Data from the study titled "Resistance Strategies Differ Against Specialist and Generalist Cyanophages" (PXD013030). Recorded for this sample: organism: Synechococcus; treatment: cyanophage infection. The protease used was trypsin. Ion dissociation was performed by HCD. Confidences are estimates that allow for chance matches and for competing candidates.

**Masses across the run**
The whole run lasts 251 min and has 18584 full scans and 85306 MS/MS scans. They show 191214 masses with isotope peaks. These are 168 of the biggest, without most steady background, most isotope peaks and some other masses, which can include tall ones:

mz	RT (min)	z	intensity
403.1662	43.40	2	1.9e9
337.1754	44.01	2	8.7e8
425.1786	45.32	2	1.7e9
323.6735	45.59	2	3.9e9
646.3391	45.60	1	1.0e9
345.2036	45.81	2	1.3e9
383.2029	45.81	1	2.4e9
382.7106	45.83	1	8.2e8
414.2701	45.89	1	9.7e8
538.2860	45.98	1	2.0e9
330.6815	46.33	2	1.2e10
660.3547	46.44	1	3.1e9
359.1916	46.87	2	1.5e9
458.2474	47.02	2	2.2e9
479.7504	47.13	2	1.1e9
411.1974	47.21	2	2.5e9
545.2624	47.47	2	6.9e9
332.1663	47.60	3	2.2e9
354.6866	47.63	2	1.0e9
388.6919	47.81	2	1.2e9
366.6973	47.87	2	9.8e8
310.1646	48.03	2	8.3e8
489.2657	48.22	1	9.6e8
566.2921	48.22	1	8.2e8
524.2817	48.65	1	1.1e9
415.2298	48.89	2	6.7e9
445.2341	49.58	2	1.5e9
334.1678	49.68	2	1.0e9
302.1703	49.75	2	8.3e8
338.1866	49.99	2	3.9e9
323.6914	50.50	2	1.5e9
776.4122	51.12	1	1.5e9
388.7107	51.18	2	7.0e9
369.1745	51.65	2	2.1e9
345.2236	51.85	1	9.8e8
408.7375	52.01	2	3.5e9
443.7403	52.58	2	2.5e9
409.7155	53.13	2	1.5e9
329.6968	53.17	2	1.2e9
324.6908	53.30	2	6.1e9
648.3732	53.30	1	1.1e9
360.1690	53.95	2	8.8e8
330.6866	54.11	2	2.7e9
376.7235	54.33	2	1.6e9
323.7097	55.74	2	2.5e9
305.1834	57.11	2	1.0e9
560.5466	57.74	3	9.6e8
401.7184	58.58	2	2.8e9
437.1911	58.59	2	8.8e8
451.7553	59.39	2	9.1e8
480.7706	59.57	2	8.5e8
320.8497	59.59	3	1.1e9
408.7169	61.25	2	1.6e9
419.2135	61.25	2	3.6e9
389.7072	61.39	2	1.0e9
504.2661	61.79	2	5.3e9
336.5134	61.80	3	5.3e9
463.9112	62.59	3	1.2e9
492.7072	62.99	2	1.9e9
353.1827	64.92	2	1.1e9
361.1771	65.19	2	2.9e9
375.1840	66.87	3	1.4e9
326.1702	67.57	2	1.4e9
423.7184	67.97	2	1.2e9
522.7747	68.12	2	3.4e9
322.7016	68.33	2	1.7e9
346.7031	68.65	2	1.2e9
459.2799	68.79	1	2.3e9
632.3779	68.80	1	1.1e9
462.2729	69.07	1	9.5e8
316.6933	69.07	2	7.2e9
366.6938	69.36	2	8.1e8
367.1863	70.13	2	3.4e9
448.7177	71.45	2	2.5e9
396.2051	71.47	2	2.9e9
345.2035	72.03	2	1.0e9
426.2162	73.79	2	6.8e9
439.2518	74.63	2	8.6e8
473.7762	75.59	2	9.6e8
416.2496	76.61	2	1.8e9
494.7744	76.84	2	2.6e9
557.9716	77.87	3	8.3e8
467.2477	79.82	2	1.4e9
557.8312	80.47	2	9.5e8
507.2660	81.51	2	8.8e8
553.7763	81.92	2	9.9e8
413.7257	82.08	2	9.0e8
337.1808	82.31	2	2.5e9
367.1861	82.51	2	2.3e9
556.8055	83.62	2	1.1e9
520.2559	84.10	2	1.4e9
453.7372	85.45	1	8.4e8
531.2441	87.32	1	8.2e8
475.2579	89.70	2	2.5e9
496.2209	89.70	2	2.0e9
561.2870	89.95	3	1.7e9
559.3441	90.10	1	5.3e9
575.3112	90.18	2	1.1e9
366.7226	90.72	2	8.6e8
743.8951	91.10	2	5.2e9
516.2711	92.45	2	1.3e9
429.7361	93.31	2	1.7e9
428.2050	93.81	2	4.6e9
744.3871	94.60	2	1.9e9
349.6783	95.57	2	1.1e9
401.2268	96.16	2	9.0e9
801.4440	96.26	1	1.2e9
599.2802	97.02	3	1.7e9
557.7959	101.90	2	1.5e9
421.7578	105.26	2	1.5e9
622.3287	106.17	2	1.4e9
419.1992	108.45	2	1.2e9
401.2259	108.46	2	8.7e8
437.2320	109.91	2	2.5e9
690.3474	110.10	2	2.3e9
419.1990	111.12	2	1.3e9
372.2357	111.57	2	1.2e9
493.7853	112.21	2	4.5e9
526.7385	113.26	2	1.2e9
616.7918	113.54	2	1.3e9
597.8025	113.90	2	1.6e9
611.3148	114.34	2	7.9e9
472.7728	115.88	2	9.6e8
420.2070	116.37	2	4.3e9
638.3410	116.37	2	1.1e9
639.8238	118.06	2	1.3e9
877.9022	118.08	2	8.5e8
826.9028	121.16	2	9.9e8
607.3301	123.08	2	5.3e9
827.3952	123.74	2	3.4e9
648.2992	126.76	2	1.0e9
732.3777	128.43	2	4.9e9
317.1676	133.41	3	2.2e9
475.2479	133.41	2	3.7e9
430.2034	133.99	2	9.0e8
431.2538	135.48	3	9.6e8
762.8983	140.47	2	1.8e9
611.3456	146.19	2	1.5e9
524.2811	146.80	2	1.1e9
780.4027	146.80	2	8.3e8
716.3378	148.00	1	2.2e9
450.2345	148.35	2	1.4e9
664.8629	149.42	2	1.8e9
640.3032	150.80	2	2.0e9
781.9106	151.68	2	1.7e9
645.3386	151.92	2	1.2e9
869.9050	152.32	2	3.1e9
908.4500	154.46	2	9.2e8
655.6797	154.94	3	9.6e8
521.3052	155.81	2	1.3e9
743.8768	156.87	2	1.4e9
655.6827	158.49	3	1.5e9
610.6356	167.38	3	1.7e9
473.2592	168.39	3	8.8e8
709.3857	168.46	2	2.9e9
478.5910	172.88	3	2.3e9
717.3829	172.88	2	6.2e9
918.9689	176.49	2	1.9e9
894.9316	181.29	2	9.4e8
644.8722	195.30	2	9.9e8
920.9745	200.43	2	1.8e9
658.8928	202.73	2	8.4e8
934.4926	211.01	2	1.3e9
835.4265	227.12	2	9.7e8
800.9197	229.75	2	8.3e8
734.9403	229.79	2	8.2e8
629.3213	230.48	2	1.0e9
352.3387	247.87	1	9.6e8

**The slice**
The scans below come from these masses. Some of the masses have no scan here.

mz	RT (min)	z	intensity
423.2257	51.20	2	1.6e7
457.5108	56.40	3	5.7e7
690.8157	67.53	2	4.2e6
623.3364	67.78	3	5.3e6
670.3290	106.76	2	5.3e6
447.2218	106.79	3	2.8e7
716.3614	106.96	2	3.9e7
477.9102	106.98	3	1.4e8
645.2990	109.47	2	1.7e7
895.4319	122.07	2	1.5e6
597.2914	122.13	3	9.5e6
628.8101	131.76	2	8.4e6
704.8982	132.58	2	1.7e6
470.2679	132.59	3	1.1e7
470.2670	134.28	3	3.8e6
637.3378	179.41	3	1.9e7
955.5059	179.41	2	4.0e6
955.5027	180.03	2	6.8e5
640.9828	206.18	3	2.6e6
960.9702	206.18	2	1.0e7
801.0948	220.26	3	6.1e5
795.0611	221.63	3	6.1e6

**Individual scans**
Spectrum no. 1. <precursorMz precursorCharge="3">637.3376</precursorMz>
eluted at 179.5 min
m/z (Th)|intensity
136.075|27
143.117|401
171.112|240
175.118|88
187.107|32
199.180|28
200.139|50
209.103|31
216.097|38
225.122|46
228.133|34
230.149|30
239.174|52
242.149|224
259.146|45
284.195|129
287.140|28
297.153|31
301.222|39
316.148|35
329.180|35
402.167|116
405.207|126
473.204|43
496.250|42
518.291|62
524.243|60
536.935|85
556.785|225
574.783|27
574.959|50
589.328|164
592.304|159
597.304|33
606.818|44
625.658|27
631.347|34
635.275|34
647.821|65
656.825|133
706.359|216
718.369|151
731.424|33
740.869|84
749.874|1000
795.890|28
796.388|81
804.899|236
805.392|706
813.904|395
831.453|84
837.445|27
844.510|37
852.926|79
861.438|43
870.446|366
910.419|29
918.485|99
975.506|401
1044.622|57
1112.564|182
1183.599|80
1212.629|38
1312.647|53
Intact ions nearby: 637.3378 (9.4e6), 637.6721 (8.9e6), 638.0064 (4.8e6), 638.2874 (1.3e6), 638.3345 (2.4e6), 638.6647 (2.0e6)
Marked peaks:
y1 +R	175.118
y3 +TE	405.207
y4 +I	518.291
y5 +A	589.328
y6 +E	718.369
y7 +I	831.453
y8 +S	918.485
y9 +G	975.506
y10 +H	1112.564
y10++	556.785
y11 +A	1183.599
y11++	592.304
y12 +E	1312.647
y12++	656.825
y13++ +V	706.359
y14++ +S	749.874
y15++ +Q	813.904
y16++ +L	870.446
b2 +GL	171.112
b3 +L	284.195
y12-H2O++	647.821
y14-H2O++	740.869
y15-H2O++	804.899
y15-NH3++	805.392
y16-H2O++	861.438
a2	143.117
int SV	187.107
int AH	209.103
int QS	216.097
int LQ	242.149
int SVE	316.148
int LQS	329.180
First choice: GLLQSVEAHGSIEAITER
Conf.: 0.99

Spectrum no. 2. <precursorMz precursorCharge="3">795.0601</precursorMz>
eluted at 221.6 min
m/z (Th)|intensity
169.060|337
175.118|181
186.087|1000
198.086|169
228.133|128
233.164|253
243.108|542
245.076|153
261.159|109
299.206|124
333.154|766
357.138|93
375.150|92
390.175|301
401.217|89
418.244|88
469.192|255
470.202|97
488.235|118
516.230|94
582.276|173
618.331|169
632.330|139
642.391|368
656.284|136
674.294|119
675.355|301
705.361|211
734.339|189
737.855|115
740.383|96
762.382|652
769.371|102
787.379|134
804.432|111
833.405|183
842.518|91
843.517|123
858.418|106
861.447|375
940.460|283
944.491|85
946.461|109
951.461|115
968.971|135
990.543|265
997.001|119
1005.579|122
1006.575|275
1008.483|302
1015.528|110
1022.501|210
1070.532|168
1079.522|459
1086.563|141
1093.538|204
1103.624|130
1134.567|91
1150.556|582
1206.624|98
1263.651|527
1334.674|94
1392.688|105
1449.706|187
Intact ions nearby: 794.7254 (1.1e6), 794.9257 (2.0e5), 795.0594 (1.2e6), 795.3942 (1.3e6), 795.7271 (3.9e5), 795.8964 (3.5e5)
Marked peaks:
y1 +R	175.118
y8	1079.522
b15++	833.405
First choice: RMDEAIEAALAMPEHEQRQR isolated at M+2
Conf.: 0.40
Could also be: SLDMDSIIAEVKAQYEDIANR isolated at M+2 - 0.10
The evidence is split between these peptides.

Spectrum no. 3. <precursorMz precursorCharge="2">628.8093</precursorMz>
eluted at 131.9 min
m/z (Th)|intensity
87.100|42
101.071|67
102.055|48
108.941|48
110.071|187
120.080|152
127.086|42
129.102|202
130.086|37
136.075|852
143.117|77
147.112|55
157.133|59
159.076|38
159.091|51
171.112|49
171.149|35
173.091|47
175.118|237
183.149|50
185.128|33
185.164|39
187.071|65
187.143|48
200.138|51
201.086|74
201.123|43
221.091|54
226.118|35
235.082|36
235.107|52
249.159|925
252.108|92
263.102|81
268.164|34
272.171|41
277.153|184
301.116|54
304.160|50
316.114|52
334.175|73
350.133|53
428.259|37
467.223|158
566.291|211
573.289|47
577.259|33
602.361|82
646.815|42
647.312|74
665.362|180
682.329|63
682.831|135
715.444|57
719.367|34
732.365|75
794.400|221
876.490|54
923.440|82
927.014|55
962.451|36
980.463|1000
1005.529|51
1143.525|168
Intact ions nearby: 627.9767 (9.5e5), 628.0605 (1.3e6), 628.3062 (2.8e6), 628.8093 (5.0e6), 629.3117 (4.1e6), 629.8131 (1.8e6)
Marked peaks:
y1 +R	175.118
y2 +E	304.160
y3 +Y	467.223
y4 +V	566.291
y5 +V	665.362
y6 +E	794.400
y7 +E	923.440
y8 +G	980.463
y9 +Y	1143.525
b2 +LY	277.153
b3 +G	334.175
y8-H2O	962.451
a2	249.159
int GE-CO	159.076
int GE	187.071
int YG	221.091
int GEE	316.114
int YGE	350.133
E immonium	102.055
Y immonium	136.075
First choice: LYGEEVVYER
Conf.: 0.99

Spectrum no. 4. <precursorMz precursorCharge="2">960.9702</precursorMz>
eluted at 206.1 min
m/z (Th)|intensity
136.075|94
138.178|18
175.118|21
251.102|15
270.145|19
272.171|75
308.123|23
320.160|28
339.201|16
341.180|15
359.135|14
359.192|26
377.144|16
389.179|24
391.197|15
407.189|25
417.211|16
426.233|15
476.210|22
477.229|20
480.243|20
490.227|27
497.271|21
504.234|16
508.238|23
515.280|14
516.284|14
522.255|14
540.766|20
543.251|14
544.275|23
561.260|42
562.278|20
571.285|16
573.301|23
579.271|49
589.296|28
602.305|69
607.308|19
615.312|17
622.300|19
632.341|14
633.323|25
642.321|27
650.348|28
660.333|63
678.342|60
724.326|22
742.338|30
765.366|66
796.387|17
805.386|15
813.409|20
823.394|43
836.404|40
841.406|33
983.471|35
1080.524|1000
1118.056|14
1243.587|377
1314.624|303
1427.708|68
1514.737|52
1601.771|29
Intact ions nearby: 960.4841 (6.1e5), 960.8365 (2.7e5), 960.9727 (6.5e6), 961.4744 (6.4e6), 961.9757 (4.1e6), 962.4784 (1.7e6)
Marked peaks:
y1 +R	175.118
y2 +P	272.171
y5 +GC[Carbamidomethyl]I	602.305
y6 +Y	765.366
y7 +A	836.404
y8 +F	983.471
y9 +P	1080.524
y9++	540.766
y10 +Y	1243.587
y10++	622.300
y11 +A	1314.624
y12 +L	1427.708
y13 +S	1514.737
y14 +S	1601.771
b3 +VGY	320.160
b4 +S	407.189
b6 +SL	607.308
b7 +A	678.342
b8 +Y	841.406
b4-H2O	389.179
b5-H2O	476.210
b6-H2O	589.296
b7-H2O	660.333
b8-H2O	823.394
a7	650.348
a8	813.409
int YS	251.102
int GYS	308.123
int SSLA	359.192
Y immonium	136.075
First choice: VGYSSLAYPFAYGC[Carbamidomethyl]IPR
Conf.: 0.99

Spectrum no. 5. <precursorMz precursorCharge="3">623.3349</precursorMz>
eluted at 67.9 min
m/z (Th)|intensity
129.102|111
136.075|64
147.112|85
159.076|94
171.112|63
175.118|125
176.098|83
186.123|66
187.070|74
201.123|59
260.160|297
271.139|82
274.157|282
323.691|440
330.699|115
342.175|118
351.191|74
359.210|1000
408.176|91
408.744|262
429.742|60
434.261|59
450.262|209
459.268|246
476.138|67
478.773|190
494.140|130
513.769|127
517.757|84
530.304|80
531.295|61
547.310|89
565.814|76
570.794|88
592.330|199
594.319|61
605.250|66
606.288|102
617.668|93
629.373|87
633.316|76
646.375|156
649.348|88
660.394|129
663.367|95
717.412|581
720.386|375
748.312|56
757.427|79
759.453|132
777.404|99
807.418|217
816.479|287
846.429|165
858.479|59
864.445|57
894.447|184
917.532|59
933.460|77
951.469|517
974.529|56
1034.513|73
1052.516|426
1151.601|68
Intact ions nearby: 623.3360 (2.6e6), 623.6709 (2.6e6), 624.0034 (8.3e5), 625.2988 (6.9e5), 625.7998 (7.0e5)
Marked peaks:
y1 +K	147.112
y4 +STV	434.261
y6 +GT	592.330
y7 +A	663.367
y8 +G	720.386
y9 +S	807.418
y10 +S	894.447
y11 +G	951.469
y12 +T	1052.516
b2 +RH[Carbamidomethyl]	351.191
b2++	176.098
b4 +PV	547.310
b4++	274.157
b5 +V	646.375
b5++	323.691
b6 +A	717.412
b6++	359.210
b7 +V	816.479
b7++	408.744
b8 +T	917.532
b8++	459.268
b10++ +GS	531.295
y1-H2O	129.102
y11-H2O	933.460
y12-H2O	1034.513
y12-H2O++	517.757
b8-H2O++	450.262
b9-H2O++	478.773
b12-H2O++	594.319
parent-NH3+++	617.668
int TG	159.076
int VA	171.112
int VT	201.123
First choice: RH[Carbamidomethyl]PVVAVTGSSGAGTSTVK
Conf.: 0.40
Could also be: [Carbamidomethyl]-RHPVVAVTGSSGAGTSTVK - 0.30
The site of the modification is ambiguous.

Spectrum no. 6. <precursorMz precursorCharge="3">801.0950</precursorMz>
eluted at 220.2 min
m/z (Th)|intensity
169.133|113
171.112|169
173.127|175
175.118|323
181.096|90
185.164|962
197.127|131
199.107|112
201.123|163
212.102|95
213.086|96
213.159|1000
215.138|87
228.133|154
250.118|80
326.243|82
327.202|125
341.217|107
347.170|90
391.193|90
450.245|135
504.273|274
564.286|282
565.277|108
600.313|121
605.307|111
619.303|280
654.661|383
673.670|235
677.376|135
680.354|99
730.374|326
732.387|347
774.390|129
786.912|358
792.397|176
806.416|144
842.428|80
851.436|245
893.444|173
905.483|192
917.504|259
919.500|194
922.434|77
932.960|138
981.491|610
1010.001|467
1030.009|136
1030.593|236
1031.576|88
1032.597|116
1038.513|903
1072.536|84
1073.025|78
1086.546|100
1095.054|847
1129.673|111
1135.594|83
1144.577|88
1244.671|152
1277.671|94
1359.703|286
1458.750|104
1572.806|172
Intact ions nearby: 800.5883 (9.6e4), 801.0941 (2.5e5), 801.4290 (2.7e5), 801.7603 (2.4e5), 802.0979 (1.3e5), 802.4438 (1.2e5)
Marked peaks:
y1 +R	175.118
y3 +SE	391.193
y4 +L	504.273
y5 +D	619.303
y6 +L	732.387
y7 +K[Carbamidomethyl]	917.504
y8 +L	1030.593
y10 +DV	1244.671
y11 +D	1359.703
y11++	680.354
y13 +NV	1572.806
y13++	786.912
y14++ +E	851.436
y15++ +Y	932.960
y16++ +P	981.491
y17++ +G	1010.001
y18++ +G	1038.513
y19++ +L	1095.054
y19+++	730.374
y20++ +V	1144.577
b2 +IV	213.159
b3 +L	326.243
y7-H2O++	450.245
y14-H2O++	842.428
y18-NH3++	1030.009
y19-NH3++	1086.546
y20-H2O++	1135.594
a2	185.164
int LG	171.112
int LS-CO	173.127
int LS	201.123
int GGP	212.102
int LGG	228.133
int VLGG	327.202
First choice: IVLGGPYENVDDVLK[Carbamidomethyl]LDLSER
Conf.: 0.90

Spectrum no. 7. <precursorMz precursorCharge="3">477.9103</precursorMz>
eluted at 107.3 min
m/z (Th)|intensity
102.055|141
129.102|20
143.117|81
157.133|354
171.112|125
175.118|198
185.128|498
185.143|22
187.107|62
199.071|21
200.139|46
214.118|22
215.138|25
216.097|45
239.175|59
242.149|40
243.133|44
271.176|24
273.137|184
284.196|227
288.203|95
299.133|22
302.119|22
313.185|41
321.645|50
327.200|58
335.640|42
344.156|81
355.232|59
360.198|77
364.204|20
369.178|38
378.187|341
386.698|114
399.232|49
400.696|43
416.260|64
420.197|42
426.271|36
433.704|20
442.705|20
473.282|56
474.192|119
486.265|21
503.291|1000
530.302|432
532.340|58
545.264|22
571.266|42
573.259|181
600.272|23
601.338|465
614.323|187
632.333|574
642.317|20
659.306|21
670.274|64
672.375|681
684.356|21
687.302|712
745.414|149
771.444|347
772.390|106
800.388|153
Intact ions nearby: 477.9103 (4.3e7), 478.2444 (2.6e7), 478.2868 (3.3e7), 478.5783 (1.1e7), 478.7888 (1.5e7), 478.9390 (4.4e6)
Marked peaks:
y4	503.291
y5 +E	632.333
y6 +L	745.414
b4	474.192
b5 +V	573.259
b6 +N	687.302
b6++	344.156
b7 +L	800.388
b7++	400.696
y1-H2O	129.102
y4-NH3	486.265
y5-H2O	614.323
y6-H2O++	364.204
b6-NH3	670.274
b6-NH3++	335.640
a5	545.264
a6	659.306
a7	772.390
int VNL	327.200
E immonium	102.055
First choice: SDRDVNLES[Formyl]QLK
Conf.: 0.35

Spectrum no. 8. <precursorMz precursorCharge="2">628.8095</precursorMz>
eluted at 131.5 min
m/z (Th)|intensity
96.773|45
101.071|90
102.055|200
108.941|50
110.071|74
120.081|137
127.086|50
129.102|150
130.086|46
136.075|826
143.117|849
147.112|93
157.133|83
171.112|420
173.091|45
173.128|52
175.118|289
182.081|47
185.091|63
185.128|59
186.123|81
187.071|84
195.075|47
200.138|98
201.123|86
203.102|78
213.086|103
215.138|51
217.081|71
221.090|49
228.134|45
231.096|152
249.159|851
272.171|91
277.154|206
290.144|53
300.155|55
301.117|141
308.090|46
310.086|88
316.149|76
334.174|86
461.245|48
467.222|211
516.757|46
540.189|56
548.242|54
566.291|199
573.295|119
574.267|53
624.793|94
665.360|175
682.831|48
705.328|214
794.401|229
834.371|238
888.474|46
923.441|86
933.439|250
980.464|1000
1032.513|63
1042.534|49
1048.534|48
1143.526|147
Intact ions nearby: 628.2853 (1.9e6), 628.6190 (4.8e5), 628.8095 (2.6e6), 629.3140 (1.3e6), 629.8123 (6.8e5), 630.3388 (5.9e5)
Same precursor as scan 3 and at about the same time. The peaks in common include that scan's y1, y3, y4, y5, y6, y7, y8 and y9.
Marked peaks:
y1 +R	175.118
y3 +YE	467.222
y4 +V	566.291
y5 +V	665.360
y6 +E	794.401
y7 +E	923.441
y8 +G	980.464
y9 +Y	1143.526
b2 +LY	277.154
b3 +G	334.174
a2	249.159
int GE	187.071
int YG	221.090
E immonium	102.055
Y immonium	136.075
First choice: LYGEEVVYER
Conf.: 0.99

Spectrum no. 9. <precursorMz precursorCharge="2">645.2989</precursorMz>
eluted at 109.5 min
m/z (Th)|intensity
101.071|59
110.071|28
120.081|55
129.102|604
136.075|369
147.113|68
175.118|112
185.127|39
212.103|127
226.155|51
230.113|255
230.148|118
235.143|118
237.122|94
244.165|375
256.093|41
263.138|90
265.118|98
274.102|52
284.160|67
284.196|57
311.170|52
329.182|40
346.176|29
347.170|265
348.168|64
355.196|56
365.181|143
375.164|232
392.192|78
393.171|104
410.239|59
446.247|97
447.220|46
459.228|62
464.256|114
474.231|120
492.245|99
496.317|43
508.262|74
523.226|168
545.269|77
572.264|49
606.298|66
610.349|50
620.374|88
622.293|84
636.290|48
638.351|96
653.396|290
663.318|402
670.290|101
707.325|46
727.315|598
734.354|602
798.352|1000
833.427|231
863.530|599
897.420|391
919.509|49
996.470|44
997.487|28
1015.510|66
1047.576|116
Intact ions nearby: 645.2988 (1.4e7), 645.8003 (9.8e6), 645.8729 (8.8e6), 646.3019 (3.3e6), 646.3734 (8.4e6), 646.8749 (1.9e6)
Marked peaks:
y1 +R	175.118
y4 +SNM[Oxidation]	523.226
y5 +F	670.290
y6 +G	727.315
y7 +A	798.352
y8 +V	897.420
b3 +AGT	230.113
b4 +Y	393.171
b5 +V	492.245
y4-CH4SO	459.228
y5-CH4SO	606.298
y6-CH4SO	663.318
y7-CH4SO	734.354
y8-CH4SO	833.427
y10-H2O++	572.264
b3-H2O	212.103
b4-H2O	375.164
b5-H2O	474.231
b6-H2O	545.269
a2	101.071
a4	365.181
parent-H2O++	636.290
F immonium	120.081
Y immonium	136.075
First choice: AGTYVAGFSNM[Oxidation]R
Conf.: 0.99

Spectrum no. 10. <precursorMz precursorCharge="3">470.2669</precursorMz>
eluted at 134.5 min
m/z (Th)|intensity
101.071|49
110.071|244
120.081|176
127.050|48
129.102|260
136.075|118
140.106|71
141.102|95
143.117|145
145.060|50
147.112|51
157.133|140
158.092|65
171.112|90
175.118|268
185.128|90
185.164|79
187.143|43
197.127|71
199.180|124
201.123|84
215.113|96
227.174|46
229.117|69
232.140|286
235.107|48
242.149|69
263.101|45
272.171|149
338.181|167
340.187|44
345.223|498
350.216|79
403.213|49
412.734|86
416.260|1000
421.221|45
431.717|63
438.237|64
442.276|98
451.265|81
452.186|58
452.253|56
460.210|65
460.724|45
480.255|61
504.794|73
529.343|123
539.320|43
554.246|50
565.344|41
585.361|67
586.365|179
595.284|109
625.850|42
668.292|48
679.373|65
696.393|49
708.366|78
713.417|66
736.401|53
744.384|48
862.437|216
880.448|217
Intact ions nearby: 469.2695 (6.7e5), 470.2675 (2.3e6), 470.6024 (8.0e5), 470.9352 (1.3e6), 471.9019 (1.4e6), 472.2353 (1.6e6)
Marked peaks:
y1 +R	175.118
y2 +G	232.140
y3 +I	345.223
y4 +A	416.260
y5 +L	529.343
y6 +G	586.365
b3 +LVH	350.216
b4 +T	451.265
b6 +LN[Deamidated]	679.373
b6++	340.187
b7 +G	736.401
b9 +SG	880.448
y1-NH3	158.092
y2-NH3	215.113
b8-H2O++	403.213
b9-H2O	862.437
a2	185.164
int GS-H2O	127.050
int GL-CO	143.117
int GS	145.060
int LA-CO	157.133
int GL	171.112
int LA	185.128
int LN[Deamidated]-CO	201.123
int LN[Deamidated]	229.117
int GLA	242.149
int VHT	338.181
H immonium	110.071
First choice: LVHTLN[Deamidated]GSGLAIGR
Conf.: 0.95

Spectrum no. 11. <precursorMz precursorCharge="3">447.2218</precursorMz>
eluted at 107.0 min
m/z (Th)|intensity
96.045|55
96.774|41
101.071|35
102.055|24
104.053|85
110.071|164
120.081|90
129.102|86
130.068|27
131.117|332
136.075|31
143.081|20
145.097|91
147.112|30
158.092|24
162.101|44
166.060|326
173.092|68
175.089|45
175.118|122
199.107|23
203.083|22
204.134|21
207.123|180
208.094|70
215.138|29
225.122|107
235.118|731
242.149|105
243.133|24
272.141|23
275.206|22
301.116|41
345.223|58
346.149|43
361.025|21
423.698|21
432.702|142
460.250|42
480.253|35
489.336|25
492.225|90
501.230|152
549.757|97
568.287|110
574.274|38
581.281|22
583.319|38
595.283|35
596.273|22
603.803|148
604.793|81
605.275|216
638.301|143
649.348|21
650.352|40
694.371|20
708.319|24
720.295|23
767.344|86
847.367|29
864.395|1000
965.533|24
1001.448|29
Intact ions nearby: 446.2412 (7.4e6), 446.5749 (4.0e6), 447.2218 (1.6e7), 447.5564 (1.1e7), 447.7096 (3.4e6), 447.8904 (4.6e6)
Marked peaks:
y1 +R	175.118
y4 +GWY	581.281
y5 +G	638.301
y6 +E	767.344
y7 +P	864.395
y7++	432.702
y8 +H	1001.448
y8++	501.230
y9++ +P	549.757
b2 +LQ	242.149
y1-NH3	158.092
y7-NH3	847.367
y7-H2O++	423.698
y8-H2O++	492.225
y10-NH3++	605.275
b2-NH3	225.122
int PH-CO	207.123
int PH	235.118
Q immonium	101.071
E immonium	102.055
H immonium	110.071
Y immonium	136.075
First choice: LQPHPEGGWYR
Conf.: 0.99

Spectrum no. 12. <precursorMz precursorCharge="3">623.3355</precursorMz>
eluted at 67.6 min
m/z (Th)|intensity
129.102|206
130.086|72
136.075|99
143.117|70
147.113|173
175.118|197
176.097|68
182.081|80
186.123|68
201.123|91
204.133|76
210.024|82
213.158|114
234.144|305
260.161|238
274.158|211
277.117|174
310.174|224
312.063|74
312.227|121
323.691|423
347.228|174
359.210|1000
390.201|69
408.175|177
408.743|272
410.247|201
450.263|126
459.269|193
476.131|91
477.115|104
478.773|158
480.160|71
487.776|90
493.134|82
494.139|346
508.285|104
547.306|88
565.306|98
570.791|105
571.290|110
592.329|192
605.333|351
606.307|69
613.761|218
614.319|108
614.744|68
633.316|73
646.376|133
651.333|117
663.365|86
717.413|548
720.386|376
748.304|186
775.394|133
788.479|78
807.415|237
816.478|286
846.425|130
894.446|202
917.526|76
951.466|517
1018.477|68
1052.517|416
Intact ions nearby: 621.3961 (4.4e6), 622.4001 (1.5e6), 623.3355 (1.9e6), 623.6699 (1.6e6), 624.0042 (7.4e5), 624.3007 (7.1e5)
Marked peaks:
y1 +K	147.113
y3 +TV	347.228
y6 +GTS	592.329
y7 +A	663.365
y8 +G	720.386
y9 +S	807.415
y10 +S	894.446
y11 +G	951.466
y12 +T	1052.517
b2++ +RH[Carbamidomethyl]	176.097
b4 +PV	547.306
b4++	274.158
b5 +V	646.376
b5++	323.691
b6 +A	717.413
b6++	359.210
b7 +V	816.478
b7++	408.743
b8 +T	917.526
b8++	459.269
b9++ +G	487.776
y1-H2O	129.102
y1-NH3	130.086
b8-H2O++	450.263
b9-H2O++	478.773
int VT	201.123
First choice: RH[Carbamidomethyl]PVVAVTGSSGAGTSTVK
Conf.: 0.45
Could also be: [Carbamidomethyl]-RHPVVAVTGSSGAGTSTVK - 0.25
The site of the modification is ambiguous.

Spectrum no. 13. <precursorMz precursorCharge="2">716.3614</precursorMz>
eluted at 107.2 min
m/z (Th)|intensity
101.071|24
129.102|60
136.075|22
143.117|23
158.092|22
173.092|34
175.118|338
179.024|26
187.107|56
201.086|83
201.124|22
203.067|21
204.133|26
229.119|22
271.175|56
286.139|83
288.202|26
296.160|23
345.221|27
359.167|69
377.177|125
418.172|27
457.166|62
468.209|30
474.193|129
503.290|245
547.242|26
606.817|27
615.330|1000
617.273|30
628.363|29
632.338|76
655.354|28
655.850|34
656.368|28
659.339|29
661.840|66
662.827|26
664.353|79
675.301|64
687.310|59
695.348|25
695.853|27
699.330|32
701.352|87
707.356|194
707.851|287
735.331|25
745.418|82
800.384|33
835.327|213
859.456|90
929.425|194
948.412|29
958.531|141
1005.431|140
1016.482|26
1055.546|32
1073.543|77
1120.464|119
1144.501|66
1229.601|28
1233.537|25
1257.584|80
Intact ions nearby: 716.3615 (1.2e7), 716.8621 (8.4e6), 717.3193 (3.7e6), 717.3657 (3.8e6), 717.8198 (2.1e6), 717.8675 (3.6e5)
Marked peaks: no assignments
First choice: unidentified

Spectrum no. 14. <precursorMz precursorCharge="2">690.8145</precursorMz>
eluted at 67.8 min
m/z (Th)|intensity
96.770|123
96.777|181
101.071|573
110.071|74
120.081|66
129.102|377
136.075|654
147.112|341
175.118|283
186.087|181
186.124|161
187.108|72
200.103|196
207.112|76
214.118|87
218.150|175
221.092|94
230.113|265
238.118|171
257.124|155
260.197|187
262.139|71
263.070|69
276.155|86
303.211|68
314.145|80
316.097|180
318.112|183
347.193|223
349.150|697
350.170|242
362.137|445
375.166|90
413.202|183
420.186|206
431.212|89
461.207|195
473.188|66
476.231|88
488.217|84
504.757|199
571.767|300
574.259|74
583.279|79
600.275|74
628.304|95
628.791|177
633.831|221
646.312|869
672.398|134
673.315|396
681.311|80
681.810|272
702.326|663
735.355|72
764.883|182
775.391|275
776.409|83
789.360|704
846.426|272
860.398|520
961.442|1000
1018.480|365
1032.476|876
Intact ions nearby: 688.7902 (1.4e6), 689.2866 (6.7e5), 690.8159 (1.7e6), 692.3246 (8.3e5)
Marked peaks:
y1 +K	147.112
y2 +E	276.155
y3 +A	347.193
y4 +E	476.231
y6 +PE	702.326
y7 +S	789.360
y8 +A	860.398
y9 +T	961.442
y10 +A	1032.476
b2 +YG	221.092
b3 +Q	349.150
b4 +A	420.186
y1-H2O	129.102
y11-H2O++	571.767
y12-H2O++	600.275
b6-H2O	574.259
parent-H2O++	681.810
int GQ	186.087
int QA	200.103
int GQA	257.124
Q immonium	101.071
Y immonium	136.075
First choice: YGQATASPEEAEK
Conf.: 0.99

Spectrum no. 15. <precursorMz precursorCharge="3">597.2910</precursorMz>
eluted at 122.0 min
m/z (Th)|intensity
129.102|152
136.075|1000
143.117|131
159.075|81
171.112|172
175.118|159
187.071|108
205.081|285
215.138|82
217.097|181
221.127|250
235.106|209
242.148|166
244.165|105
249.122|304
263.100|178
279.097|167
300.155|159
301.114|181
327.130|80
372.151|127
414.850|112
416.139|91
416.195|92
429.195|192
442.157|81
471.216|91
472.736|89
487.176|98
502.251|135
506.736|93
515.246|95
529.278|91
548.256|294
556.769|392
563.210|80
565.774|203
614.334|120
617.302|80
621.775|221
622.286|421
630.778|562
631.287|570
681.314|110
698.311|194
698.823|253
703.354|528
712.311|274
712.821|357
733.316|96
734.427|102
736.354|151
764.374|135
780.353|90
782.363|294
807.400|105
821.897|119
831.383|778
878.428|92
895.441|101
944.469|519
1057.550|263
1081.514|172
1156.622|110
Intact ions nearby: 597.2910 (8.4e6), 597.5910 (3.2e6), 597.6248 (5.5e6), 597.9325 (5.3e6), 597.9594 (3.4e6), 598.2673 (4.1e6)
Marked peaks:
y2 +PK	244.165
y7	831.383
y7++	416.195
y8 +I	944.469
y8++	472.736
y9 +I	1057.550
y9++	529.278
y10 +V	1156.622
y11++ +A	614.334
y14++ +DNA	764.374
y15++ +D	821.897
b2 +FD	263.100
b5 +DNA	563.210
b7 +AV	733.316
y1-H2O	129.102
a2	235.106
int AAV	242.148
int DNA	301.114
int DNAA	372.151
int DDNA	416.139
First choice: FDDNAAVIIN[Deamidated]DDKNPK
Conf.: 0.60
Could also be: FDDNAAVIINDDKN[Deamidated]PK - 0.35
The site of the modification is ambiguous.

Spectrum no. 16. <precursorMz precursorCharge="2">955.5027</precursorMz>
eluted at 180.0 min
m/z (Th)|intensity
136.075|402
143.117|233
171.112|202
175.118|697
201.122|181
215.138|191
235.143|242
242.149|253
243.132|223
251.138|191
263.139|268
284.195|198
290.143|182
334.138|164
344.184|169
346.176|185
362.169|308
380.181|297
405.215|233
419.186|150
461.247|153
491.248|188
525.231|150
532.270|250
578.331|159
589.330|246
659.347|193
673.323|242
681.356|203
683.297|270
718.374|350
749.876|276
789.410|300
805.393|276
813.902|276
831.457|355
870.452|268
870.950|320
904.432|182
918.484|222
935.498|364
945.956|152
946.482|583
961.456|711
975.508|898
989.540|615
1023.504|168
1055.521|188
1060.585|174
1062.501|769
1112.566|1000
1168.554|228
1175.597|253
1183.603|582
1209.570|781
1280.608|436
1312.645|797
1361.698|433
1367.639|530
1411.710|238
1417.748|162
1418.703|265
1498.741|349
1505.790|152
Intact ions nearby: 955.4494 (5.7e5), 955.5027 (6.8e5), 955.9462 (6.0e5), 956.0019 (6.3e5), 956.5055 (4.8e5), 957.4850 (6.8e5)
The same neutral mass as scan 1, in a different charge state. Recurring here: scan 1's y8, y9, y10, y11, y12, y14++, y15++ and y16++.
Marked peaks:
y1 +R	175.118
y5	589.330
y6 +E	718.374
y7 +I	831.457
y8 +S	918.484
y9 +G	975.508
y10 +H	1112.566
y11 +A	1183.603
y12 +E	1312.645
y13 +V	1411.710
y14 +S	1498.741
y14++	749.876
y15++ +Q	813.902
y16++ +L	870.452
b2 +GL	171.112
b3 +L	284.195
b9	935.498
b15	1505.790
y15-NH3++	805.393
b12-NH3	1175.597
a2	143.117
int SI	201.122
int IT	215.138
int LQ	242.149
int IE	243.132
y16++ iso1	870.950
First choice: GLLQSVEAHGSIEAITER
Conf.: 0.99

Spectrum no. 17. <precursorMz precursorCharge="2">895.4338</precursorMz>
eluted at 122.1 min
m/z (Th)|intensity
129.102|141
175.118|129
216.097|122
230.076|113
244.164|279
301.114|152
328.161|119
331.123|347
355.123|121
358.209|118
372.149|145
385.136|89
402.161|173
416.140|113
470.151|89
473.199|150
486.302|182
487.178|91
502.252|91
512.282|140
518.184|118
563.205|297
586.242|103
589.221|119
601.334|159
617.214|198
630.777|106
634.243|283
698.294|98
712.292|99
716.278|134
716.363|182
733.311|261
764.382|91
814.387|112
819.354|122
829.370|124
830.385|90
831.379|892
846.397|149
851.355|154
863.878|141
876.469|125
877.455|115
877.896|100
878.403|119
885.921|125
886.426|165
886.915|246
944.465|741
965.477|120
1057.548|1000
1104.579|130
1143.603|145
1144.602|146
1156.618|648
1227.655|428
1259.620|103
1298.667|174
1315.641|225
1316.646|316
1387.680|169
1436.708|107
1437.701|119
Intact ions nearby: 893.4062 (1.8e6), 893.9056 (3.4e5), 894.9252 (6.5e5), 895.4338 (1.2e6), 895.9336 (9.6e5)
Marked peaks:
y2 +PK	244.164
y3 +N	358.209
y4 +K	486.302
y5 +D	601.334
y7 +N[Deamidated]D	831.379
y8 +I	944.465
y9 +I	1057.548
y10 +V	1156.618
y11 +A	1227.655
y14++ +DNA	764.382
b5	563.205
b6 +A	634.243
b7 +V	733.311
b8 +I	846.397
y1-H2O	129.102
b6-NH3	617.214
b8-NH3	829.370
parent-H2O++	886.426
parent-NH3++	886.915
int DN	230.076
int DNA	301.114
int DNAA	372.149
int DDNA	416.140
int DDKN	473.199
First choice: FDDNAAVIIN[Deamidated]DDKNPK
Conf.: 0.98

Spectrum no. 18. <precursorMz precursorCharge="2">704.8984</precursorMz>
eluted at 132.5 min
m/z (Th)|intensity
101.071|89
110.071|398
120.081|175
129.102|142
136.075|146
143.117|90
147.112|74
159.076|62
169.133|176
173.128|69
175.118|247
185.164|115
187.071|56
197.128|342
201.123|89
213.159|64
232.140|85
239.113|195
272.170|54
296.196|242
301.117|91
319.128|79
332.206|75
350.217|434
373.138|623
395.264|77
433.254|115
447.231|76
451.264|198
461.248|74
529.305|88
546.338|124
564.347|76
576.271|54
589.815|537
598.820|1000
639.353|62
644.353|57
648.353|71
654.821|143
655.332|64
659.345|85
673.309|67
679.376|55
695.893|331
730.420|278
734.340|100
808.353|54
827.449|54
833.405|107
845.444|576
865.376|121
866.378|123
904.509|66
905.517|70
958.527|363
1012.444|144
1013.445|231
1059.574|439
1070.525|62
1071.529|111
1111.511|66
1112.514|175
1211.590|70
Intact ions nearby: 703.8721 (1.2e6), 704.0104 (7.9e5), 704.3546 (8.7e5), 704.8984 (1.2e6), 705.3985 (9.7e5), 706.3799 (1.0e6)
Same neutral mass as scan 10, in a different charge state, but 2 min earlier. Recurring here: that scan's b3, b4, b6, y1 and y2.
Marked peaks:
y1 +R	175.118
y2 +G	232.140
y8	730.420
y9 +N[Deamidated]	845.444
y10 +L	958.527
y11 +T	1059.574
y12++ +H	598.820
y13++ +V	648.353
b2 +LV	213.159
b3 +H	350.217
b4 +T	451.264
b5 +L	564.347
b6 +N[Deamidated]	679.376
y12-H2O++	589.815
y13-H2O++	639.353
b3-H2O	332.206
b4-H2O	433.254
b5-H2O	546.338
a2	185.164
parent-H2O++	695.893
int HT	239.113
H immonium	110.071
First choice: LVHTLN[Deamidated]GSGLAIGR
Conf.: 0.99

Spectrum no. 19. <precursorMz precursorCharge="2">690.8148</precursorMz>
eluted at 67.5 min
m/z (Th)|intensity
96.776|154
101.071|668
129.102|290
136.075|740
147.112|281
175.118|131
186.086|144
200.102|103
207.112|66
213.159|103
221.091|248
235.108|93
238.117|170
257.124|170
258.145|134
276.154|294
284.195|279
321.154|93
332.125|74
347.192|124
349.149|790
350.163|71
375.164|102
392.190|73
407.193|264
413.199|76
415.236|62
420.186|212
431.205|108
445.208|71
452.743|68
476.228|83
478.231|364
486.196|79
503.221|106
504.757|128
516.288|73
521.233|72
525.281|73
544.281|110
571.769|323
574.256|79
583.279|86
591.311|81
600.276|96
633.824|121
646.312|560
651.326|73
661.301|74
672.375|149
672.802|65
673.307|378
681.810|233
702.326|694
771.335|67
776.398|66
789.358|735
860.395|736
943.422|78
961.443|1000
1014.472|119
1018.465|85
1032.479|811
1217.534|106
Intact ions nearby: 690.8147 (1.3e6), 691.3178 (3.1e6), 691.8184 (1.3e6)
Same precursor as scan 14 and at about the same time. Recurring here: scan 14's y2, y3, y4, y6, y7, y8, y9 and y10.
Marked peaks:
y1 +K	147.112
y2 +E	276.154
y3 +A	347.192
y4 +E	476.228
y6 +PE	702.326
y7 +S	789.358
y8 +A	860.395
y9 +T	961.443
y10 +A	1032.479
b2 +YG	221.091
b3 +Q	349.149
b4 +A	420.186
b5 +T	521.233
y1-H2O	129.102
y2-H2O	258.145
y10-H2O	1014.472
y11-H2O++	571.769
y12-H2O++	600.276
b3-NH3	332.125
b5-H2O	503.221
b6-H2O	574.256
a3	321.154
a4	392.190
parent-H2O++	681.810
int GQ	186.086
int QA	200.102
int GQA	257.124
Q immonium	101.071
Y immonium	136.075
First choice: YGQATASPEEAEK
Conf.: 0.99

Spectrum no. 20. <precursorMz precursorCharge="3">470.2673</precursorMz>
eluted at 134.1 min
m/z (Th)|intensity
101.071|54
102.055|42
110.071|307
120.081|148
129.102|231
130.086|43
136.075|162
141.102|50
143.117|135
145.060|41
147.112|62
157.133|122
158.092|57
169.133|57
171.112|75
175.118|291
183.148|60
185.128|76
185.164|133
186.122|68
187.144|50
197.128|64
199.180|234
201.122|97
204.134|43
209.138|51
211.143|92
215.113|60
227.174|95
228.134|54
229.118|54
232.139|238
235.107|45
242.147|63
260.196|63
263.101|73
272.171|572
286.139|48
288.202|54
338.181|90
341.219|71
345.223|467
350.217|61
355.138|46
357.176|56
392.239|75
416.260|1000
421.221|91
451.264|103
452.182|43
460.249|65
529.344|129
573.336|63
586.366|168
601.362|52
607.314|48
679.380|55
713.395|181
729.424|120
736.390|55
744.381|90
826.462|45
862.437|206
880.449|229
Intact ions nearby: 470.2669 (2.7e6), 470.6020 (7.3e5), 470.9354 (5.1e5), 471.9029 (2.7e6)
The same precursor as scan 10 and at about the same time. The peaks in common include scan 10's b7, b9, y1, y2, y3, y4, y5 and y6.
Marked peaks:
y1 +R	175.118
y2 +G	232.139
y3 +I	345.223
y4 +A	416.260
y5 +L	529.344
y6 +G	586.366
b3 +LVH	350.217
b4 +T	451.264
b6 +LN[Deamidated]	679.380
b7 +G	736.390
b9 +SG	880.449
y1-NH3	158.092
y2-NH3	215.113
y8-NH3	713.395
b9-H2O	862.437
a2	185.164
int GL-CO	143.117
int GS	145.060
int LA-CO	157.133
int GL	171.112
int LA	185.128
int LN[Deamidated]-CO	201.122
int LN[Deamidated]	229.118
int GLA	242.147
int LN[Deamidated]G	286.139
int VHT	338.181
H immonium	110.071
First choice: LVHTLN[Deamidated]GSGLAIGR
Conf.: 0.95

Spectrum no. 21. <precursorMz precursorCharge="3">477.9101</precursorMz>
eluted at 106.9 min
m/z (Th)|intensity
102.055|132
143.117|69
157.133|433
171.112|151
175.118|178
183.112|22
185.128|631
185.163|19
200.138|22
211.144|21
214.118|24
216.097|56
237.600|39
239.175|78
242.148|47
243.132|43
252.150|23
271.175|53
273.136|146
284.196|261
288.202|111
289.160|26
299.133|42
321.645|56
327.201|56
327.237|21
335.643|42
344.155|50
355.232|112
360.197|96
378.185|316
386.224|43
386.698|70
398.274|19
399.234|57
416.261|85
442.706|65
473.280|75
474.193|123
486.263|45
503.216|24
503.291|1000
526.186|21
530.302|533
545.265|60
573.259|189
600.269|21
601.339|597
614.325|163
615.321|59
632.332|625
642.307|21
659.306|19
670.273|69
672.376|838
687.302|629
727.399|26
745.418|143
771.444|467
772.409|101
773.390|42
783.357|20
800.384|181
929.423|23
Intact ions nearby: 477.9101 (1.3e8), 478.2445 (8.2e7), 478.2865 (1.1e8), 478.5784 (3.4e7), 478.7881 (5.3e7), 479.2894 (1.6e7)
Marked peaks:
y4	503.291
y5 +E	632.332
y6 +L	745.418
y10++	615.321
b4	474.193
b4++	237.600
b5 +V	573.259
b6 +N	687.302
b6++	344.155
b7 +L	800.384
b8 +E	929.423
y4-NH3	486.263
y5-H2O	614.325
y6-H2O	727.399
b6-NH3	670.273
b6-NH3++	335.643
b7-NH3	783.357
a5	545.265
a6	659.306
int VNL	327.201
E immonium	102.055
First choice: SDRDVNLES[Formyl]QLK
Conf.: 0.70
Could also be: SDRDVNLESQLK[Formyl] - 0.15
The site of the modification is ambiguous.

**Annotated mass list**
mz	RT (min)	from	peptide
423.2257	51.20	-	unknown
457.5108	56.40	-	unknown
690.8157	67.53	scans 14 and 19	YGQATASPEEAEK
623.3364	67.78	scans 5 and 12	RH[Carbamidomethyl]PVVAVTGSSGAGTSTVK (only a guess)
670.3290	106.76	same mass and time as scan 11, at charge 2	LQPHPEGGWYR
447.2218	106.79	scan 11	LQPHPEGGWYR
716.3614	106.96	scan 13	unknown
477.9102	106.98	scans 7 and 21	SDRDVNLES[Formyl]QLK (site uncertain)
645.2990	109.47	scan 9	AGTYVAGFSNM[Oxidation]R
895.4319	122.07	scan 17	FDDNAAVIIN[Deamidated]DDKNPK
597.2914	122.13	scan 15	FDDNAAVIIN[Deamidated]DDKNPK (site uncertain)
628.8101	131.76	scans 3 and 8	LYGEEVVYER
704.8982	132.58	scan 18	LVHTLN[Deamidated]GSGLAIGR
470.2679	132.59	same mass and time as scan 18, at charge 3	LVHTLN[Deamidated]GSGLAIGR
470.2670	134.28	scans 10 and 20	LVHTLN[Deamidated]GSGLAIGR
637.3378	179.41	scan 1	GLLQSVEAHGSIEAITER
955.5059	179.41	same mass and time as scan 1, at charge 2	GLLQSVEAHGSIEAITER
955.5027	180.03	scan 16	GLLQSVEAHGSIEAITER
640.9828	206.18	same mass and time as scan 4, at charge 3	VGYSSLAYPFAYGC[Carbamidomethyl]IPR
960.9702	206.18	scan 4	VGYSSLAYPFAYGC[Carbamidomethyl]IPR
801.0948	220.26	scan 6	IVLGGPYENVDDVLK[Carbamidomethyl]LDLSER
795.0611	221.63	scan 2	RMDEAIEAALAMPEHEQRQR isolated at M+2 (only a guess)